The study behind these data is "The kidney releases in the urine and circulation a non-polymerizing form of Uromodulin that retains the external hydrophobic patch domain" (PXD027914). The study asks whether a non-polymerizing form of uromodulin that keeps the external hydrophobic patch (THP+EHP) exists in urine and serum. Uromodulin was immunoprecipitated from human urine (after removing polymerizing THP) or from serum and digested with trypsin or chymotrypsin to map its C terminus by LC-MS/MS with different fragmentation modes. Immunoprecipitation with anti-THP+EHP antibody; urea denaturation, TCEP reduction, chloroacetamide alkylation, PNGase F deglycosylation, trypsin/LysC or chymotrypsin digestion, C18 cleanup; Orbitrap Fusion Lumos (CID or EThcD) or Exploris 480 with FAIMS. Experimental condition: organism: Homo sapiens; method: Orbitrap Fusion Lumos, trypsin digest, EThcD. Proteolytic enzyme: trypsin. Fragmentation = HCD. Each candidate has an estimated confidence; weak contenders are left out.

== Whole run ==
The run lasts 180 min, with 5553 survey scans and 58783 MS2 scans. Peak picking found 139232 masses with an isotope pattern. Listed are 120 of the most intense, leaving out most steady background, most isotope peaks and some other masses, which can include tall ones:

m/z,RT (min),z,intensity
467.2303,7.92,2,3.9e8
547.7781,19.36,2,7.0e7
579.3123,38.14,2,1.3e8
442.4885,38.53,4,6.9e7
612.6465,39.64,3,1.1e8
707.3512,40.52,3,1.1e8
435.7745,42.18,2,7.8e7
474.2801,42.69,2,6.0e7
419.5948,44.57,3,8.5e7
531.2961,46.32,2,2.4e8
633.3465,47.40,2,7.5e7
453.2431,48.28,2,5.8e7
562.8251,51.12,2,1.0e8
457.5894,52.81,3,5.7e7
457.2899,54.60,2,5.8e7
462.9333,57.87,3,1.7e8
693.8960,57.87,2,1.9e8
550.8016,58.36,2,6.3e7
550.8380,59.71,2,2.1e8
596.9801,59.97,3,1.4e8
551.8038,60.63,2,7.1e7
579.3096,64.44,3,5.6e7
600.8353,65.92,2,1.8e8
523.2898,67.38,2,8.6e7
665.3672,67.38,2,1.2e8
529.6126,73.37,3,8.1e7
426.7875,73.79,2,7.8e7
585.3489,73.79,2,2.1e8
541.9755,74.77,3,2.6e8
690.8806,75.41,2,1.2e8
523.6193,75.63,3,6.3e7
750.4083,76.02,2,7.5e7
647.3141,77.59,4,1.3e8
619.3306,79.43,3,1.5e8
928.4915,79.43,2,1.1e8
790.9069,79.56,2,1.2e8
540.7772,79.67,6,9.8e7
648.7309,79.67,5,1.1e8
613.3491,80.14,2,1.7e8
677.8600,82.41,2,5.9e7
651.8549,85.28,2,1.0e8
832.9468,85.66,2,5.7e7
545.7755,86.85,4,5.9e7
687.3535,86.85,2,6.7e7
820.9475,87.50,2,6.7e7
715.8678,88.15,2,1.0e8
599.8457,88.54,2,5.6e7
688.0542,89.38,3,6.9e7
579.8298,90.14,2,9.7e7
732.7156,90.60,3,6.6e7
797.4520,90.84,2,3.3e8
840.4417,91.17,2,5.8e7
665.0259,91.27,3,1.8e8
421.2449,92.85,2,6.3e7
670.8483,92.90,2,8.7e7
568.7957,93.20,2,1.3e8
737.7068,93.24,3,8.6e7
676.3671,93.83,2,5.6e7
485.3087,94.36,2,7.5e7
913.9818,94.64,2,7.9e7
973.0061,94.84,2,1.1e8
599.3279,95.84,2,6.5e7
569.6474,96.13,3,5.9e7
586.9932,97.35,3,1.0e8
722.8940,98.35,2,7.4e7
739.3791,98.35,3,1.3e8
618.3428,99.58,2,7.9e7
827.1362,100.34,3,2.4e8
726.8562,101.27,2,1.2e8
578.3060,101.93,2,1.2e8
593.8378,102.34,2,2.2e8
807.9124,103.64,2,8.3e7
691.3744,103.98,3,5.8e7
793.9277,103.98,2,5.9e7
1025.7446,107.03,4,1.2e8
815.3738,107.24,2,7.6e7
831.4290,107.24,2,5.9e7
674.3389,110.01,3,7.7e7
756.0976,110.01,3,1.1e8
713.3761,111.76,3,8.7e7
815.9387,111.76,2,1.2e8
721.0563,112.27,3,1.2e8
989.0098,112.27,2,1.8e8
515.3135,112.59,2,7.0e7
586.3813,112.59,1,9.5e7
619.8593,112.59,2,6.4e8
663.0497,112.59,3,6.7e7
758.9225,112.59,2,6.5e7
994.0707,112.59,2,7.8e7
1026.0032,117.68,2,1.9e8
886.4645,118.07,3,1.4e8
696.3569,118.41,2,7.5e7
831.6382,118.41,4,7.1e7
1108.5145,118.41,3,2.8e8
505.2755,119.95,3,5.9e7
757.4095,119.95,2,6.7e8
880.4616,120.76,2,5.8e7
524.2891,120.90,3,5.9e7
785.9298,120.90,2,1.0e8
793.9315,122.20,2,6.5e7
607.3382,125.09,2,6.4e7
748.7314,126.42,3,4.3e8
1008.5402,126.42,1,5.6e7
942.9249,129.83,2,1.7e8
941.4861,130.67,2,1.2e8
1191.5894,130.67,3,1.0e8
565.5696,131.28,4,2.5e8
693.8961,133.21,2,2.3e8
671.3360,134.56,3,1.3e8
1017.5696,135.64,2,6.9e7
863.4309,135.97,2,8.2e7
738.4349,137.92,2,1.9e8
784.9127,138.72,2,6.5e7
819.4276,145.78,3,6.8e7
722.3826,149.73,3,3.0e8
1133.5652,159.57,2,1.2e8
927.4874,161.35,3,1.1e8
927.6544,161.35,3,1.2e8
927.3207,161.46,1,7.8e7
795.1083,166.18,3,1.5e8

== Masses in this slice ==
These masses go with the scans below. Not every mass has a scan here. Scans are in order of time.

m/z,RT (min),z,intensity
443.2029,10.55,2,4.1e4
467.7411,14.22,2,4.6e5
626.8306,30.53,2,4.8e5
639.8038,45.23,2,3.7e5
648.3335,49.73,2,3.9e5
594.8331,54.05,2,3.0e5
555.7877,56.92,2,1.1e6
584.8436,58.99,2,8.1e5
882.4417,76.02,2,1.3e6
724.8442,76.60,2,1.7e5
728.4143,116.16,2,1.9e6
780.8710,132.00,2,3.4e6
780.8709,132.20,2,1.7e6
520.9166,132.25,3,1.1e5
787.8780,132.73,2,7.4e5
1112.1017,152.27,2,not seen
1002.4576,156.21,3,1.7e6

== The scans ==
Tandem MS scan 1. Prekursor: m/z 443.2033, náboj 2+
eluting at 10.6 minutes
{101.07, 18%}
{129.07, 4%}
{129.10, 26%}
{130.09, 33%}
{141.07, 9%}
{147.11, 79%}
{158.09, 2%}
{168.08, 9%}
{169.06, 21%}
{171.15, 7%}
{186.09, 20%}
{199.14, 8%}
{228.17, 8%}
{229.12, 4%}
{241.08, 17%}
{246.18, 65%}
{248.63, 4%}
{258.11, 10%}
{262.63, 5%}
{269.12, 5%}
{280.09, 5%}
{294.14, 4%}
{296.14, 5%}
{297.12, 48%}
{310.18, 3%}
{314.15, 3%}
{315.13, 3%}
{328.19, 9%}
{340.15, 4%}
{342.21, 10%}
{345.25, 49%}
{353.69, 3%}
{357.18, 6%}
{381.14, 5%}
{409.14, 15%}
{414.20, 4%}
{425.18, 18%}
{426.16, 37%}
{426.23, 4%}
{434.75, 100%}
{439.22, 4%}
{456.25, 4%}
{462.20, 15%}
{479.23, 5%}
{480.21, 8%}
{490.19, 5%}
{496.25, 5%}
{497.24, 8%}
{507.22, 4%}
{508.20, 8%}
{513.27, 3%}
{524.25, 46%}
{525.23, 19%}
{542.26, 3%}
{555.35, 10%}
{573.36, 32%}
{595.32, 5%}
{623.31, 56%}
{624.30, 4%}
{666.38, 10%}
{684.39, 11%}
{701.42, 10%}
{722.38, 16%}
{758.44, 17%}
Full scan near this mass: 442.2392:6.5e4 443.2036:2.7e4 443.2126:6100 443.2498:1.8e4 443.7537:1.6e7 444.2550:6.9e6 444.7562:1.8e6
Interpreted peaks: y5 = 623.31, y4 = 524.25, a4 = 462.20, b4 = 490.19, y4^2 = 262.63, y4-NH3 = 507.22, y1-NH3 = 158.09
Best match: TC(+57.02)VEGYR via the M+1 peak
Chance of being right: 0.35
Competing matches: n/a

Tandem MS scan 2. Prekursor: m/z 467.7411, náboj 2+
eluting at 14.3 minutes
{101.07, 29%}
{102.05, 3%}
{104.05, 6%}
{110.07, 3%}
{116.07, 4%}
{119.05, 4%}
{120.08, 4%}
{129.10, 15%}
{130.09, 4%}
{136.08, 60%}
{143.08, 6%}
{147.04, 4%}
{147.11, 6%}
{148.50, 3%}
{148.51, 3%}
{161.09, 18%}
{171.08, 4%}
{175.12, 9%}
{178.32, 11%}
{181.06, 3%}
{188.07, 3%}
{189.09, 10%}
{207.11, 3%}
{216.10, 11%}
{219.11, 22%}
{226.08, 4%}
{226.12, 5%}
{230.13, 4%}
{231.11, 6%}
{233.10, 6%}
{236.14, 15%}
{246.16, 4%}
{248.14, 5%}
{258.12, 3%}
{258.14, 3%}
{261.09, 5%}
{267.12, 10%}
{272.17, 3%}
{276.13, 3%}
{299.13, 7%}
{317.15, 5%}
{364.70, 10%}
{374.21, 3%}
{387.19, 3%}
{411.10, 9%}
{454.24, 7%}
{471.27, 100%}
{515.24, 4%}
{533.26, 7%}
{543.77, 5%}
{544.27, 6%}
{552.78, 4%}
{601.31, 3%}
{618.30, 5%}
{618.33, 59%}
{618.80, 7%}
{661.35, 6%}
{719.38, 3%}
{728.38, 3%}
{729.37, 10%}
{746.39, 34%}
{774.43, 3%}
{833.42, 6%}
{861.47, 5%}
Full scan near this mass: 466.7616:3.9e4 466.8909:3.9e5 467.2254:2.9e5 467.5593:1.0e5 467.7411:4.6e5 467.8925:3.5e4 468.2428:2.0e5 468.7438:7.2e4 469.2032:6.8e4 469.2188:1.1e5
Interpreted peaks: y4 = 471.27, y5 = 618.33, y6 = 746.39, Q immonium = 101.07, a2 = 161.09, y4^2 = 236.14, internal SQ = 216.10, y6-NH3 = 729.37, b2 = 189.09, y1 = 175.12, b3-H2O = 299.13, y4-NH3 = 454.24, y7 = 833.42, b3 = 317.15, internal QF-CO = 248.14, internal PQ = 226.12, y2 = 246.16, F immonium = 120.08, b2-H2O = 171.08, y3 = 374.21, y5-NH3 = 601.31, internal QF = 276.13
Best match: TSQFPQAR
Chance of being right: 0.99
Competing matches: n/a

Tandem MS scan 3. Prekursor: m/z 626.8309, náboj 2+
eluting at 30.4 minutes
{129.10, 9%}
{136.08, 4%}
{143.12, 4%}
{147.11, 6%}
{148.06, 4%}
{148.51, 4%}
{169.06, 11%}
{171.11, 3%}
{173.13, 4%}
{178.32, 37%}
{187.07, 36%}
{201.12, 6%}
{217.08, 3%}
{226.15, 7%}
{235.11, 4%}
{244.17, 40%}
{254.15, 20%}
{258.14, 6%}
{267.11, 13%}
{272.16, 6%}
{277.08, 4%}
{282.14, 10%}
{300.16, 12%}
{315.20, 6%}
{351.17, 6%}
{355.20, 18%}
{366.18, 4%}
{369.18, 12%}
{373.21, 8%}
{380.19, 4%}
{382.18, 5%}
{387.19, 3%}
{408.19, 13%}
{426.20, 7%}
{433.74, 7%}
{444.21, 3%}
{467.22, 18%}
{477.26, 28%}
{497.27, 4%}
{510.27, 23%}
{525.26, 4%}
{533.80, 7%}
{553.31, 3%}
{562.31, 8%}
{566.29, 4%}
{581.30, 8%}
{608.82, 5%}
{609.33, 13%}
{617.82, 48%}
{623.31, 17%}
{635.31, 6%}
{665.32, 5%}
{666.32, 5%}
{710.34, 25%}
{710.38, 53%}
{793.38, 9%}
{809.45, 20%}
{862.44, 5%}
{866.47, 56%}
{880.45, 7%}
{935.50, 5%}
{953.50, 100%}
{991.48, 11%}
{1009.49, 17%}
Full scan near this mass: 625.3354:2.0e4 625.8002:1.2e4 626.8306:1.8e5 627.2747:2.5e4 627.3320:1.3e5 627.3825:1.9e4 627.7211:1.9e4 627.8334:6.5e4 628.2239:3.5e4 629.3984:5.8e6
Interpreted peaks: y9 = 953.50, y8 = 866.47, y6 = 710.38, prec-H2O^2 = 617.82, y2 = 244.17, b2 = 187.07, y9^2 = 477.26, y4 = 510.27, y7 = 809.45, y3-H2O = 355.20, internal TVHE = 467.22, b10 = 1009.49, y5 = 609.33, internal HE = 267.11, b3 = 300.16, b4-H2O = 369.18, b10-H2O = 991.48, b2-H2O = 169.06, b3-H2O = 282.14, y1-H2O = 129.10, y3 = 373.21, y11^2 = 562.31, b9 = 880.45, b5-H2O = 426.20, y8^2 = 433.74, y10^2 = 533.80, y2-H2O = 226.15, a3 = 272.16, internal IS = 201.12, y1 = 147.11, internal GIS = 258.14, y9-H2O = 935.50, b9-H2O = 862.44, internal VHE = 366.18, internal GI-CO = 143.12, b6-H2O = 525.26, internal IS-CO = 173.13, b5 = 444.21, y11-H2O^2 = 553.31, internal GI = 171.11, b4 = 387.19
Best match: EGISGVTVHEPK
Chance of being right: 0.75
Competing matches: EGLSGVTVHEPK 0.25
These differ only by I and L, which have the same mass.

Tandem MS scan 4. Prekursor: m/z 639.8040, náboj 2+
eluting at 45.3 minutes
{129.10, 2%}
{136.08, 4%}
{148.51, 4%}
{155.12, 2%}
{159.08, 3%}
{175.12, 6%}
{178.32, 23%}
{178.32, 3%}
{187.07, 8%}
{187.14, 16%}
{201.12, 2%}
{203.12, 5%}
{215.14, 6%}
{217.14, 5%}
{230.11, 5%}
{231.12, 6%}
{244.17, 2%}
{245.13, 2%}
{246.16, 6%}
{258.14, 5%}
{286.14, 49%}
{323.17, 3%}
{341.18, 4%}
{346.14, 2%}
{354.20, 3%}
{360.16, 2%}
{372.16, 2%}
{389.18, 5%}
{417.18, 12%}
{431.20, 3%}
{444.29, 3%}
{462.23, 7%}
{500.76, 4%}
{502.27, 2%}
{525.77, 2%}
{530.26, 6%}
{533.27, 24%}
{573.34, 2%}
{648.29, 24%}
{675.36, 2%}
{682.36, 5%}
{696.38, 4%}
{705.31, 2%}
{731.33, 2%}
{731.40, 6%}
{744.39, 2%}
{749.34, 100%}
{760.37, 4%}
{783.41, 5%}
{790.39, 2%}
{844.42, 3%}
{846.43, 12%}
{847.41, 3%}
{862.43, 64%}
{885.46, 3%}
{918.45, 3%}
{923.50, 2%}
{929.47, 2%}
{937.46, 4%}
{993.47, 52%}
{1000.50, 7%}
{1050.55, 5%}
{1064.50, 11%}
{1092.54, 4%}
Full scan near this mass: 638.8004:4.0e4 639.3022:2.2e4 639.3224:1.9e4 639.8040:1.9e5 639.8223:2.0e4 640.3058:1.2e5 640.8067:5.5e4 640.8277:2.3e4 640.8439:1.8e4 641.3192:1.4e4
Interpreted peaks: y7 = 749.34, y8 = 862.43, y9 = 993.47, b3 = 286.14, y6 = 648.29, y5 = 533.27, internal IT-CO = 187.14, b4 = 417.18, b2 = 187.07, y4 = 462.23, y1 = 175.12, internal VM = 231.12, b5 = 530.26, y2 = 246.16, internal IT = 215.14, internal VM-CO = 203.12, a3 = 258.14, a4 = 389.18, internal MI-CO = 217.14, y10 = 1092.54, y8-H2O = 844.42, a2 = 159.08, internal DVM = 346.14, y7-H2O = 731.33, a5 = 502.27, internal MI = 245.13
Best match: ADVMITDASEAR
Chance of being right: 0.99
Competing matches: n/a

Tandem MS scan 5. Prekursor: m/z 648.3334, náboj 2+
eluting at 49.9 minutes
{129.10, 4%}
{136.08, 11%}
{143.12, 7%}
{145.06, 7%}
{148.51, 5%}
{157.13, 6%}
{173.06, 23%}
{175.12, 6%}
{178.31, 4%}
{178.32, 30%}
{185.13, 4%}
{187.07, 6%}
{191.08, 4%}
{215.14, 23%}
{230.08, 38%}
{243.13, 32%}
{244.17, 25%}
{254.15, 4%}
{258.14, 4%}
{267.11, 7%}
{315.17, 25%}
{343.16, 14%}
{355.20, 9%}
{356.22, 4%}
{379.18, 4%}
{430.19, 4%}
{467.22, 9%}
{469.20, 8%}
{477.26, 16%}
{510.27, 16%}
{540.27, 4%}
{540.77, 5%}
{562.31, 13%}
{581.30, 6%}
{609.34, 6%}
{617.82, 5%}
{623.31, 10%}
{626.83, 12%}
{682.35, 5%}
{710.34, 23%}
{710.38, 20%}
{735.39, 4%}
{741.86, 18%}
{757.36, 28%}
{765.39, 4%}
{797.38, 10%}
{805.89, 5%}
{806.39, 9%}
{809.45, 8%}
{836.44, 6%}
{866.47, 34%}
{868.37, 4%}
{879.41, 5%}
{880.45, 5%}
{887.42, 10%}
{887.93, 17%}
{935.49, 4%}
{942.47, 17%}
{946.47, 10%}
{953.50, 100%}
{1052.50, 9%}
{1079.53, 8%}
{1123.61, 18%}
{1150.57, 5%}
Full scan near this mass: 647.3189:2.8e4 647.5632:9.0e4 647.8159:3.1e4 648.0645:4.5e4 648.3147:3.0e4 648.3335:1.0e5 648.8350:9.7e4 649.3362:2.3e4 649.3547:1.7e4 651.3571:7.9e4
Interpreted peaks: y9 = 953.50, b2 = 230.08, y8 = 866.47, a3 = 315.17, y2 = 244.17, b1 = 173.06, y6 = 710.38, y11 = 1123.61, y4 = 510.27, y9^2 = 477.26, b3 = 343.16, y11^2 = 562.31, y3-H2O = 355.20, internal TVHE = 467.22, b10 = 1052.50, y7 = 809.45, b5-H2O = 469.20, a1 = 145.06, internal HE = 267.11, y5 = 609.34, b4 = 430.19, y1-H2O = 129.10, internal GIS = 258.14, y9-H2O = 935.49
Best match: (+43.01)-EGISGVTVHEPK
Chance of being right: 0.70
Competing matches: (+43.01)-EGLSGVTVHEPK 0.20
These differ only by I and L, which have the same mass.

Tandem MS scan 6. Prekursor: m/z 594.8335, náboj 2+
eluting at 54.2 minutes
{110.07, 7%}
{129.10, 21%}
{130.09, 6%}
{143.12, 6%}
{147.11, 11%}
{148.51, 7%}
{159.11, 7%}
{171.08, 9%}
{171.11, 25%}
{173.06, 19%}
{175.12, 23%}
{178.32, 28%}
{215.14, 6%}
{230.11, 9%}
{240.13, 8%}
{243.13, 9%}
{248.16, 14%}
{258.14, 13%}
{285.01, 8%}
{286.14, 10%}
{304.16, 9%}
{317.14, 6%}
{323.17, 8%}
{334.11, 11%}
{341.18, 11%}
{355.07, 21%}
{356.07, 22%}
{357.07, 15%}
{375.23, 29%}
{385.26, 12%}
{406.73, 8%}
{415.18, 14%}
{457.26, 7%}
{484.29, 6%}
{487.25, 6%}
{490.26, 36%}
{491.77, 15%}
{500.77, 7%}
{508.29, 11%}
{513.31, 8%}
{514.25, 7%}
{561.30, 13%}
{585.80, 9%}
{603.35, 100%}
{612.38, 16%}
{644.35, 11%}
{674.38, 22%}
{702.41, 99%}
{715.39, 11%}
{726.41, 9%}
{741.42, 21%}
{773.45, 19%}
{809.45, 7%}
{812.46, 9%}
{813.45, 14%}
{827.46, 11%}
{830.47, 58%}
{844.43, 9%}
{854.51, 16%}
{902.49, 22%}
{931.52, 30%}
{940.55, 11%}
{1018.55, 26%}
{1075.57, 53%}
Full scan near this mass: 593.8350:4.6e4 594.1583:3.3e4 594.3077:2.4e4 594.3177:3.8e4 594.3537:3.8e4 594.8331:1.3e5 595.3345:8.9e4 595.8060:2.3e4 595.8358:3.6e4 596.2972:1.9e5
Interpreted peaks: y5 = 603.35, y6 = 702.41, y7 = 830.47, y10 = 1075.57, y4 = 490.26, y8 = 931.52, y3 = 375.23, y9 = 1018.55, b2 = 171.11, y1 = 175.12, y7-NH3 = 813.45, b3 = 258.14, b4-H2O = 341.18, internal TQ = 230.11, y7-H2O = 812.46, y7-H2O^2 = 406.73, b3-H2O = 240.13, y9-H2O^2 = 500.77, y8-H2O^2 = 457.26, a2 = 143.12, b5 = 487.25, internal STQ = 317.14
Best match: LGSTQVLDTVR
Chance of being right: 0.99
Competing matches: n/a

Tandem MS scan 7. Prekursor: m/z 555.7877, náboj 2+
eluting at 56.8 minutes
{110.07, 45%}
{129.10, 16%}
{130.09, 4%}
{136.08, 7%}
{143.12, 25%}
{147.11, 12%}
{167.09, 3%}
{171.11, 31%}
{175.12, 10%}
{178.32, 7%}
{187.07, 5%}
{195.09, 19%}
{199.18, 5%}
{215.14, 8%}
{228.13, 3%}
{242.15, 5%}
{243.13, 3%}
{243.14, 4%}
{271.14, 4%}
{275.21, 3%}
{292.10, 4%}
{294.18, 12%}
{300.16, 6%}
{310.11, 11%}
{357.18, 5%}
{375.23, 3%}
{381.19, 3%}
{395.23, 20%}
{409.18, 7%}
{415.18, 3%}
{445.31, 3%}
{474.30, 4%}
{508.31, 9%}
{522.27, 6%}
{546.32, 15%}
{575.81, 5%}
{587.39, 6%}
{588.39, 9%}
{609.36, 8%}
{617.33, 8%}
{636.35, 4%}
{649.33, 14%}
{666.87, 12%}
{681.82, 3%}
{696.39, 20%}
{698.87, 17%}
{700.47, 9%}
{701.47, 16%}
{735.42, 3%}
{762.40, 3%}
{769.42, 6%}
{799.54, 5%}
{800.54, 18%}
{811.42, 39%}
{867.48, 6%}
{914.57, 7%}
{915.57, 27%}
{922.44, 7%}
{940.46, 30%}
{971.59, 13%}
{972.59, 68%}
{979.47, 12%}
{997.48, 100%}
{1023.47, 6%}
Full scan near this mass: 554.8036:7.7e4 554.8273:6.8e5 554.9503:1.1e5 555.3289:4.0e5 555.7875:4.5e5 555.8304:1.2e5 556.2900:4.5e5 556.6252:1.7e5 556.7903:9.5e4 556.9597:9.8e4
Interpreted peaks: y9 = 997.48, y7 = 811.42, b2 = 171.11, y8 = 940.46, a2 = 143.12, y3 = 395.23, y6 = 696.39, y1-H2O = 129.10, y1 = 147.11, y9-H2O = 979.47, y2 = 294.18, y4 = 508.31, y5 = 609.36, internal TL = 215.14, y8-H2O = 922.44, b3 = 300.16, internal GE = 187.07, y1-NH3 = 130.09, b4 = 415.18
Best match: LGEDSTLTFK
Chance of being right: 0.99
Competing matches: n/a
Probable second peptide in the scan: HGDVLIVSLR (2+, m/z 554.83): y1 = 175.12, b2 = 195.09, b3 = 310.11, y3 = 375.23, b4 = 409.18, y4 = 474.30, b5 = 522.27, y5 = 587.39, y6 = 700.47, y7 = 799.54, y8 = 914.57, y9 = 971.59

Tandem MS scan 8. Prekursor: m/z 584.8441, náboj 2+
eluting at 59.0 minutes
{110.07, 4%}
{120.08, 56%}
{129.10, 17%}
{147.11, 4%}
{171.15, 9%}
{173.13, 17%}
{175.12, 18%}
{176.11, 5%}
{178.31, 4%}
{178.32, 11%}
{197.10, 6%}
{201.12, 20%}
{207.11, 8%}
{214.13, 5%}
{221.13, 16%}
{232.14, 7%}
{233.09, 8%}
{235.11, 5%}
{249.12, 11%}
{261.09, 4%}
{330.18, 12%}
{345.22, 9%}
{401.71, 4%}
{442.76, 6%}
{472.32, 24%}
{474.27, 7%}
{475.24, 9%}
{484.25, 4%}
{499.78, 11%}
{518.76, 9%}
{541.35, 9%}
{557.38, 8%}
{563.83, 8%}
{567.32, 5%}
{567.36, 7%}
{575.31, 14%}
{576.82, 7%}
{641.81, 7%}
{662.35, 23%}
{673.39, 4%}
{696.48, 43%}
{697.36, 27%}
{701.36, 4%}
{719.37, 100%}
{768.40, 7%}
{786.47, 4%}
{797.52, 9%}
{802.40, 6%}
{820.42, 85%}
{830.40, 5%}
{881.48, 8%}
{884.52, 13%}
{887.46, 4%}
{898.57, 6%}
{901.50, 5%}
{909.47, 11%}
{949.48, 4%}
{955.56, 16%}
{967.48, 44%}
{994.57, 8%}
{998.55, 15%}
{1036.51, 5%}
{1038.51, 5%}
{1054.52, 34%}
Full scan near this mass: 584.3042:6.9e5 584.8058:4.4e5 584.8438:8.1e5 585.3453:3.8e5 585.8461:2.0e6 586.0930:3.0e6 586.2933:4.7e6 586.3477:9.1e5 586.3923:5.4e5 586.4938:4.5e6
Interpreted peaks: b7 = 697.36, y4 = 472.32, y1 = 175.12, y9 = 955.56, y8 = 884.52, b10 = 994.57, b9 = 881.48, b8 = 768.40, b2-NH3 = 197.10, y8^2 = 442.76, b2 = 214.13
Best match: GRAPSIDALLR
Chance of being right: 0.99
Competing matches: n/a
Probable second peptide in the scan: ISFTGSTEIGR (2+, m/z 584.30): b2 = 201.12, y2 = 232.14, y3 = 345.22, y4 = 474.27, y5 = 575.31, y6 = 662.35, y7 = 719.37, y8 = 820.42, y9 = 967.48, y10 = 1054.52

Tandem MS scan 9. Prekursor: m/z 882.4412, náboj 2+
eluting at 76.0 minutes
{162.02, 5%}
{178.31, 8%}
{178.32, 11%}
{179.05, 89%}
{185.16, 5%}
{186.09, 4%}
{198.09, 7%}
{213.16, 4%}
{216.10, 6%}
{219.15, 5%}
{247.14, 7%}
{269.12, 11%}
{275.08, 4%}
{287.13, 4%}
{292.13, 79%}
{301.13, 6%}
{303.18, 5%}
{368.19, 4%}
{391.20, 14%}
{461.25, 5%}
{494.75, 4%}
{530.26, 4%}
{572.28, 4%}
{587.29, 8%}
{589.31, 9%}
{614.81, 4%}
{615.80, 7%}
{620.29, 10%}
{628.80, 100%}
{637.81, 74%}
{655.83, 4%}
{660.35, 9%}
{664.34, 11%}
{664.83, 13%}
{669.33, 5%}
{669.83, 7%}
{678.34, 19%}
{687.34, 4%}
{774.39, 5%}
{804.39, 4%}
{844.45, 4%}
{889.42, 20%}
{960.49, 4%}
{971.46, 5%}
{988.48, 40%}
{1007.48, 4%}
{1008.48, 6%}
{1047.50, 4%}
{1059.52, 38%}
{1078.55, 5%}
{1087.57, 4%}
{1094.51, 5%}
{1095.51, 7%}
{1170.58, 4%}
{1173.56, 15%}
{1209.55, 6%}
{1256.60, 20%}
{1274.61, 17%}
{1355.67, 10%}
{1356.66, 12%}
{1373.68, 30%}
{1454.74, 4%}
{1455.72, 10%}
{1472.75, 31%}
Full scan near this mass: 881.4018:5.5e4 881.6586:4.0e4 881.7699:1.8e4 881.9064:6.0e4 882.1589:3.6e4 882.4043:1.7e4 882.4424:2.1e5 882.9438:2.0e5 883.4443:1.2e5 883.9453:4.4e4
Interpreted peaks: b12-H2O^2 = 628.80, y1 = 179.05, y2 = 292.13, b12^2 = 637.81, b9 = 988.48, b10 = 1059.52, b14 = 1472.75, b13 = 1373.68, b8 = 889.42, b12-H2O = 1256.60, b13-H2O^2 = 678.34, b12 = 1274.61, b11 = 1173.56, y3 = 391.20, b13-NH3 = 1356.66, internal ANT-H2O = 269.12, b13-H2O = 1355.67, b14-NH3 = 1455.72, b5 = 589.31, b6 = 660.35, b11^2 = 587.29, internal NT-H2O = 198.09, internal NT = 216.10, b7 = 774.39, b4 = 461.25, b9-NH3 = 971.46, internal VL-CO = 185.16, b5-NH3 = 572.28, internal VL = 213.16, internal NA = 186.09, b9^2 = 494.75, b10^2 = 530.26, a9 = 960.49, b14-H2O = 1454.74, internal ANT = 287.13, b13^2 = 687.34
Best match: KFNAQANDVANTVVLC(+57.02)
Chance of being right: 0.99
Competing matches: n/a

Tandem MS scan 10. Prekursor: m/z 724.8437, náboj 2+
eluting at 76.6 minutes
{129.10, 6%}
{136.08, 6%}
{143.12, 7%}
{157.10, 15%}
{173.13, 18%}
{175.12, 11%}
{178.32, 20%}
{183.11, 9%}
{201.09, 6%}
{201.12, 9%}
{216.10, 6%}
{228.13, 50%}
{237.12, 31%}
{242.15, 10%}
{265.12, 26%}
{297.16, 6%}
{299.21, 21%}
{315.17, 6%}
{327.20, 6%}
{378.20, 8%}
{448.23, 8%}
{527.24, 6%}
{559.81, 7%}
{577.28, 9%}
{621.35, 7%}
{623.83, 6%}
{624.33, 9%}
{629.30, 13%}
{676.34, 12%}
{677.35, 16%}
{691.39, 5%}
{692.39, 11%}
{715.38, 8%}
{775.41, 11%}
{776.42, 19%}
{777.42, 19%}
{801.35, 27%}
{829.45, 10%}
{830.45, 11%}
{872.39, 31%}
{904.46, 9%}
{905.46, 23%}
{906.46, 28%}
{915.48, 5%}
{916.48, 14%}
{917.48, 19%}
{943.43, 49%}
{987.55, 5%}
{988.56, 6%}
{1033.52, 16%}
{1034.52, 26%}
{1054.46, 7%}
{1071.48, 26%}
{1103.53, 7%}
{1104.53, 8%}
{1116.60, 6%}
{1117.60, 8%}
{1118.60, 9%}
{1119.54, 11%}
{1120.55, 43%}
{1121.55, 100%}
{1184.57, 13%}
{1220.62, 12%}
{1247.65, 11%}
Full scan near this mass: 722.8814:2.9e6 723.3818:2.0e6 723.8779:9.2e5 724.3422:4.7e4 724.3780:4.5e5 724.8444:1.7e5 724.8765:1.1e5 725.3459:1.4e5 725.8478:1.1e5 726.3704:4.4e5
Interpreted peaks: y9 = 943.43, y8 = 872.39, a2 = 237.12, y7 = 801.35, b2 = 265.12, y10 = 1071.48, y11 = 1184.57, y5 = 629.30, y1 = 175.12, b3 = 378.20, y10-NH3 = 1054.46, y10-H2O^2 = 527.24, Y immonium = 136.08
Best match: TYLQAAGDFYSGR
Chance of being right: 0.99
Competing matches: n/a
Probable second peptide in the scan: VGAVSQEVVEAMAR (2+, m/z 723.37): b2 = 157.10, b3 = 228.13, b4 = 327.20, y4 = 448.23, y5 = 577.28, y6 = 676.34, y7 = 775.41, y8 = 904.46, y10 = 1119.54

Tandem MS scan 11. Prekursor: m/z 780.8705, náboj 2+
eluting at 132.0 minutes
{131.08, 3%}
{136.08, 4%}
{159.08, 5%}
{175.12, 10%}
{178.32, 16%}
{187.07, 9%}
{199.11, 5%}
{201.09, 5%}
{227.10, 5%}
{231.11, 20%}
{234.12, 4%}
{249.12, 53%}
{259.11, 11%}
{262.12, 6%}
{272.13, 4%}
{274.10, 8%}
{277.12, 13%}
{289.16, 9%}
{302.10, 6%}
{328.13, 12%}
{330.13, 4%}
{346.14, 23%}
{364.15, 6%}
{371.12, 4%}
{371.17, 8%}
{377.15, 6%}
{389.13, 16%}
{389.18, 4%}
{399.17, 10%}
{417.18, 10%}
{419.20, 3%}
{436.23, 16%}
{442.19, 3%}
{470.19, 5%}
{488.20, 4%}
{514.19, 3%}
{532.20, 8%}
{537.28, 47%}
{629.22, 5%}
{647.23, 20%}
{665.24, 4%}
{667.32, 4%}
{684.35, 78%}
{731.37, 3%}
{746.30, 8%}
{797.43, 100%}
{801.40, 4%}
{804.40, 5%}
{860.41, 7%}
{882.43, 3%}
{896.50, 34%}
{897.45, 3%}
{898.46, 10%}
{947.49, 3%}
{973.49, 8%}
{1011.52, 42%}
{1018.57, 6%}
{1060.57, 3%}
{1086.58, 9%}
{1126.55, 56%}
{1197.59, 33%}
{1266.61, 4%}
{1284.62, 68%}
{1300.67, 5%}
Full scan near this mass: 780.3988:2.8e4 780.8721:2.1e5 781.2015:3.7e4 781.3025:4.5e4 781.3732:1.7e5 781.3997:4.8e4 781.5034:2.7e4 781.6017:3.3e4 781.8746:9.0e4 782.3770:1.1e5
Interpreted peaks: y6 = 797.43, y5 = 684.35, y11 = 1284.62, y9 = 1126.55, a2 = 249.12, y4 = 537.28, y8 = 1011.52, y7 = 896.50, y10 = 1197.59, b3-H2O = 346.14, b6-H2O = 647.23, y3 = 436.23, internal SADD = 389.13, b2 = 277.12, b2-H2O = 259.11, b4-H2O = 417.18, y1 = 175.12, y2 = 289.16, internal AD = 187.07, internal SAD = 274.10, b5-H2O = 532.20, b7-H2O = 746.30, internal ADD = 302.10, internal FN = 262.12, b3 = 364.15, internal SA = 159.08, b6 = 665.24, y2-NH3 = 272.13, internal DDV = 330.13, y11-H2O = 1266.61, y5-NH3 = 667.32, internal FN-CO = 234.12, y3-NH3 = 419.20, internal SA-CO = 131.08
Best match: EFSADDVLFTFNR
Chance of being right: 0.99
Competing matches: n/a

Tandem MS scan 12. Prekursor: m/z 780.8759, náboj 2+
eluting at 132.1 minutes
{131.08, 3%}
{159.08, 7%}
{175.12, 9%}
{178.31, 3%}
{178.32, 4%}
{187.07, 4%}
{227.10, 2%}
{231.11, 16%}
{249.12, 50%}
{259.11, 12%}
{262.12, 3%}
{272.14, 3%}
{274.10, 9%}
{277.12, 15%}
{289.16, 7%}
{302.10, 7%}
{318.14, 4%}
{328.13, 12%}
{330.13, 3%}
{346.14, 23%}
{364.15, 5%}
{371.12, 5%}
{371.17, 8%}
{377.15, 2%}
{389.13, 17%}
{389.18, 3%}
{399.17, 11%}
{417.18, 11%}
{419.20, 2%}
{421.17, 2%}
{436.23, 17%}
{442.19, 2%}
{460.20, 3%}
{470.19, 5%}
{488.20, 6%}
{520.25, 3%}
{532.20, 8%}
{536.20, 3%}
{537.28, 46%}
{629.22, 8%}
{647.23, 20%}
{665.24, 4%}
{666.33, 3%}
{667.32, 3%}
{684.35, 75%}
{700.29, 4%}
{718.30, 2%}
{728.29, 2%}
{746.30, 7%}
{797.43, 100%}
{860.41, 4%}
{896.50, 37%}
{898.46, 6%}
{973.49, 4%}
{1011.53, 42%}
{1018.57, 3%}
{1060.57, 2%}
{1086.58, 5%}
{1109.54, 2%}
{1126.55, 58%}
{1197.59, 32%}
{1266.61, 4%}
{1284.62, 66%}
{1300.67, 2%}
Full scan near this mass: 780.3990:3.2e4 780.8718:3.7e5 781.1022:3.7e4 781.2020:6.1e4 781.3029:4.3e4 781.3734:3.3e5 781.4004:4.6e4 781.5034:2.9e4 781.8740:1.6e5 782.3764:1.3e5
Same precursor as scan 11 and at about the same time. Shared peaks include that scan's y4, y5, y6, y7, y8, y9, y10 and y11.
Interpreted peaks: y6 = 797.43, y5 = 684.35, y11 = 1284.62, y9 = 1126.55, a2 = 249.12, y4 = 537.28, y8 = 1011.53, y7 = 896.50, y10 = 1197.59, b3-H2O = 346.14, b6-H2O = 647.23, y3 = 436.23, internal SADD = 389.13, b2 = 277.12, b2-H2O = 259.11, b4-H2O = 417.18, internal SAD = 274.10, y1 = 175.12, b5-H2O = 532.20, y2 = 289.16, internal ADD = 302.10, b7-H2O = 746.30, internal SA = 159.08, b3 = 364.15, internal AD = 187.07, y11-H2O = 1266.61, b6 = 665.24, y2-NH3 = 272.14, internal DDV = 330.13, y5-NH3 = 667.32, y5-H2O = 666.33, internal SA-CO = 131.08, y4-NH3 = 520.25, internal FN = 262.12, y3-NH3 = 419.20, internal FSAD = 421.17
Best match: EFSADDVLFTFNR
Chance of being right: 0.90
Competing matches: n/a

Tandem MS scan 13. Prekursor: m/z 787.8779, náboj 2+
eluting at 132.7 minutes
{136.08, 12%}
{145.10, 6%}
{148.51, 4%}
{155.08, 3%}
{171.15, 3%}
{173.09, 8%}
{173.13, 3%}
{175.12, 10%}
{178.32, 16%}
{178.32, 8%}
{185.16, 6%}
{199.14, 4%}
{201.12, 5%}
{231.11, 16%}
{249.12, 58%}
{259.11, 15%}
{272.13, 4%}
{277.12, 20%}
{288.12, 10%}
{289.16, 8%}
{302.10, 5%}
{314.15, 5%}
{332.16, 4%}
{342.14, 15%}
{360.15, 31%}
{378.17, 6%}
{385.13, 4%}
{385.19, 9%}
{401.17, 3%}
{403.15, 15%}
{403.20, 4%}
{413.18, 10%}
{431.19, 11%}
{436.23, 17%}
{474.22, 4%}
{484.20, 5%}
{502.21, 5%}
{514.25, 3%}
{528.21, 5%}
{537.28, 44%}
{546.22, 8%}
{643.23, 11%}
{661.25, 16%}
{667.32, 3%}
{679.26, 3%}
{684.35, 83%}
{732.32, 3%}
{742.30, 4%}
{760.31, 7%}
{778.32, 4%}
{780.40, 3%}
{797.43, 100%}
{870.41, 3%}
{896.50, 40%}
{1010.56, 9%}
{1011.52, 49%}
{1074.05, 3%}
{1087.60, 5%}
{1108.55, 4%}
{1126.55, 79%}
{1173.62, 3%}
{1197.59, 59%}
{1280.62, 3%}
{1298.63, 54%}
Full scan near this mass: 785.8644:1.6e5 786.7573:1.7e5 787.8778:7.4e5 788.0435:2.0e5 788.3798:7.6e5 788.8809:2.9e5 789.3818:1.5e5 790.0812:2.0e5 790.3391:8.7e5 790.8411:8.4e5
Interpreted peaks: -
Best match: none found

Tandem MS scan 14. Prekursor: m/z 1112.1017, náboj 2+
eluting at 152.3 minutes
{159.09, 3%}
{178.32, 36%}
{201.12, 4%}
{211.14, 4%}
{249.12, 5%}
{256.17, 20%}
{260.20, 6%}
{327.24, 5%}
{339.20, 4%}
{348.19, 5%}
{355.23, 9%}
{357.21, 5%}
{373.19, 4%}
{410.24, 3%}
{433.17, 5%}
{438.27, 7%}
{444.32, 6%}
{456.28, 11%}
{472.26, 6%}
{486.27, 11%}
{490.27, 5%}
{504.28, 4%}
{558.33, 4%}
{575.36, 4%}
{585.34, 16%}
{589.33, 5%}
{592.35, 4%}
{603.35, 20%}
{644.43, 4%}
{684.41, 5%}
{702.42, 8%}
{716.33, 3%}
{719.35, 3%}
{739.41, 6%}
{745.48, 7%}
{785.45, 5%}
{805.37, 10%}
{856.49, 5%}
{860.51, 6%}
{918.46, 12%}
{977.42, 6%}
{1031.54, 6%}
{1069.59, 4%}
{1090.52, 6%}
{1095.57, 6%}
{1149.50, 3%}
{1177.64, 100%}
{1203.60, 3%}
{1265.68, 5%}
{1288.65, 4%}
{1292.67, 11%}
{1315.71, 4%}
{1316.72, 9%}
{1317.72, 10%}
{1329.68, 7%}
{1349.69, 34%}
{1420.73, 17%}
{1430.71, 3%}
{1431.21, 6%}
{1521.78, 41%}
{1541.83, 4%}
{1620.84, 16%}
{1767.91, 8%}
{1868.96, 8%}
Interpreted peaks: y11 = 1177.64, y15 = 1521.78, y13 = 1349.69, b6 = 603.35, b3 = 256.17, y14 = 1420.73, y16 = 1620.84, b6-H2O = 585.34, y12 = 1292.67, b5 = 456.28, b4 = 355.23, y17 = 1767.91, b7 = 702.42, y18 = 1868.96, y7 = 745.48, b5-H2O = 438.27, y8 = 860.51, y4 = 444.32, y2 = 260.20, internal VTF = 348.19, internal DPGY = 433.17, b9-H2O = 856.49, b8-H2O = 785.45, b7-H2O = 684.41, a4 = 327.24, internal TF = 249.12, y6 = 644.43, internal VT = 201.12, a6 = 575.36
Best match: AALVTFVTAGDPGYDTSLAILK
Chance of being right: 0.99
Competing matches: n/a

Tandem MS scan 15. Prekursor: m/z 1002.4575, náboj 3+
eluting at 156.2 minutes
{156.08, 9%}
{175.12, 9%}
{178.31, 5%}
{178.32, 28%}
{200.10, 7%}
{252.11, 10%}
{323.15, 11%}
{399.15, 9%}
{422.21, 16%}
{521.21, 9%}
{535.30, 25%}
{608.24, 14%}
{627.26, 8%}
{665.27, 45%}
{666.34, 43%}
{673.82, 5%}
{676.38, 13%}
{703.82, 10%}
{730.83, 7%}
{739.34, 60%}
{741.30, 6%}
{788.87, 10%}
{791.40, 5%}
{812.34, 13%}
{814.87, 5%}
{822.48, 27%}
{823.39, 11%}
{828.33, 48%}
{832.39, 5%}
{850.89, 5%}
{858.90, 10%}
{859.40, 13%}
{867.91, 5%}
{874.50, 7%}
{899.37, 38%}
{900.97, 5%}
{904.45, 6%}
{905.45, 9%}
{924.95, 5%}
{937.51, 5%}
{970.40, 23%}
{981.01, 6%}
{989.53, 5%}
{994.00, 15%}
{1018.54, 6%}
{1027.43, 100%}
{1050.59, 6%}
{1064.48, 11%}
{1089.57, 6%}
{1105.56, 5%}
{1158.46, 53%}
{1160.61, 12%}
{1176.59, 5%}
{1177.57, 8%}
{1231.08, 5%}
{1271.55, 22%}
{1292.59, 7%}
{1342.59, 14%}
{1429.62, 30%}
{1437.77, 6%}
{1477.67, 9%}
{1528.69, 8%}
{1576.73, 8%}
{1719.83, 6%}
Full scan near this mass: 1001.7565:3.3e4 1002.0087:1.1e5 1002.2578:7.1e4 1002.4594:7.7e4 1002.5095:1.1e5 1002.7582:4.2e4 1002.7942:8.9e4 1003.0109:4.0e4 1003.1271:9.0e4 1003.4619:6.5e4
Interpreted peaks: y10 = 1027.43, b14^2 = 739.34, y11 = 1158.46, y7 = 828.33, y6 = 665.27, b6 = 666.34, y8 = 899.37, y14 = 1429.62, b5 = 535.30, y9 = 970.40, y12 = 1271.55, b4 = 422.21, y5 = 608.24, y13 = 1342.59, b17-H2O^2 13C = 859.40, b10 = 1064.48, b16-H2O^2 = 823.39, b3 = 323.15, b13^2 = 703.82, b17-H2O^2 = 858.90, b15^2 = 788.87, b2 = 252.11, internal PDAD = 399.15, y4 = 521.21, b14 = 1477.67, y1 = 175.12, b15 = 1576.73, b11 = 1177.57, internal PDADLD = 627.26, y15 = 1528.69, b14-NH3^2 = 730.83, internal GAA = 200.10, b12 = 1292.59, b16^2 = 832.39, b17^2 = 867.91
Best match: NHAVLMPDADLDNAVSALMGAAYGSC(+57.02)GER
Chance of being right: 0.99
Competing matches: n/a

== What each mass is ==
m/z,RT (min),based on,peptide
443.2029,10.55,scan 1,TC(+57.02)VEGYR via the M+1 peak (only a guess)
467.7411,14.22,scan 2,TSQFPQAR
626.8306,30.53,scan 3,EGISGVTVHEPK (I or L uncertain)
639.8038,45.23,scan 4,ADVMITDASEAR
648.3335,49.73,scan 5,(+43.01)-EGISGVTVHEPK (I or L uncertain)
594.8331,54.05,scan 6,LGSTQVLDTVR
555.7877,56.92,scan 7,LGEDSTLTFK
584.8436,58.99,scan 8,GRAPSIDALLR
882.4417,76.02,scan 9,KFNAQANDVANTVVLC(+57.02)
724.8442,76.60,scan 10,TYLQAAGDFYSGR
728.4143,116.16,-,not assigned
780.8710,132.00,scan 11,EFSADDVLFTFNR
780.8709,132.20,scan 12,EFSADDVLFTFNR
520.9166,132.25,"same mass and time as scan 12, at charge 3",EFSADDVLFTFNR
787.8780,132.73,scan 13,not assigned
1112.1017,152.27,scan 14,AALVTFVTAGDPGYDTSLAILK
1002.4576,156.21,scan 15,NHAVLMPDADLDNAVSALMGAAYGSC(+57.02)GER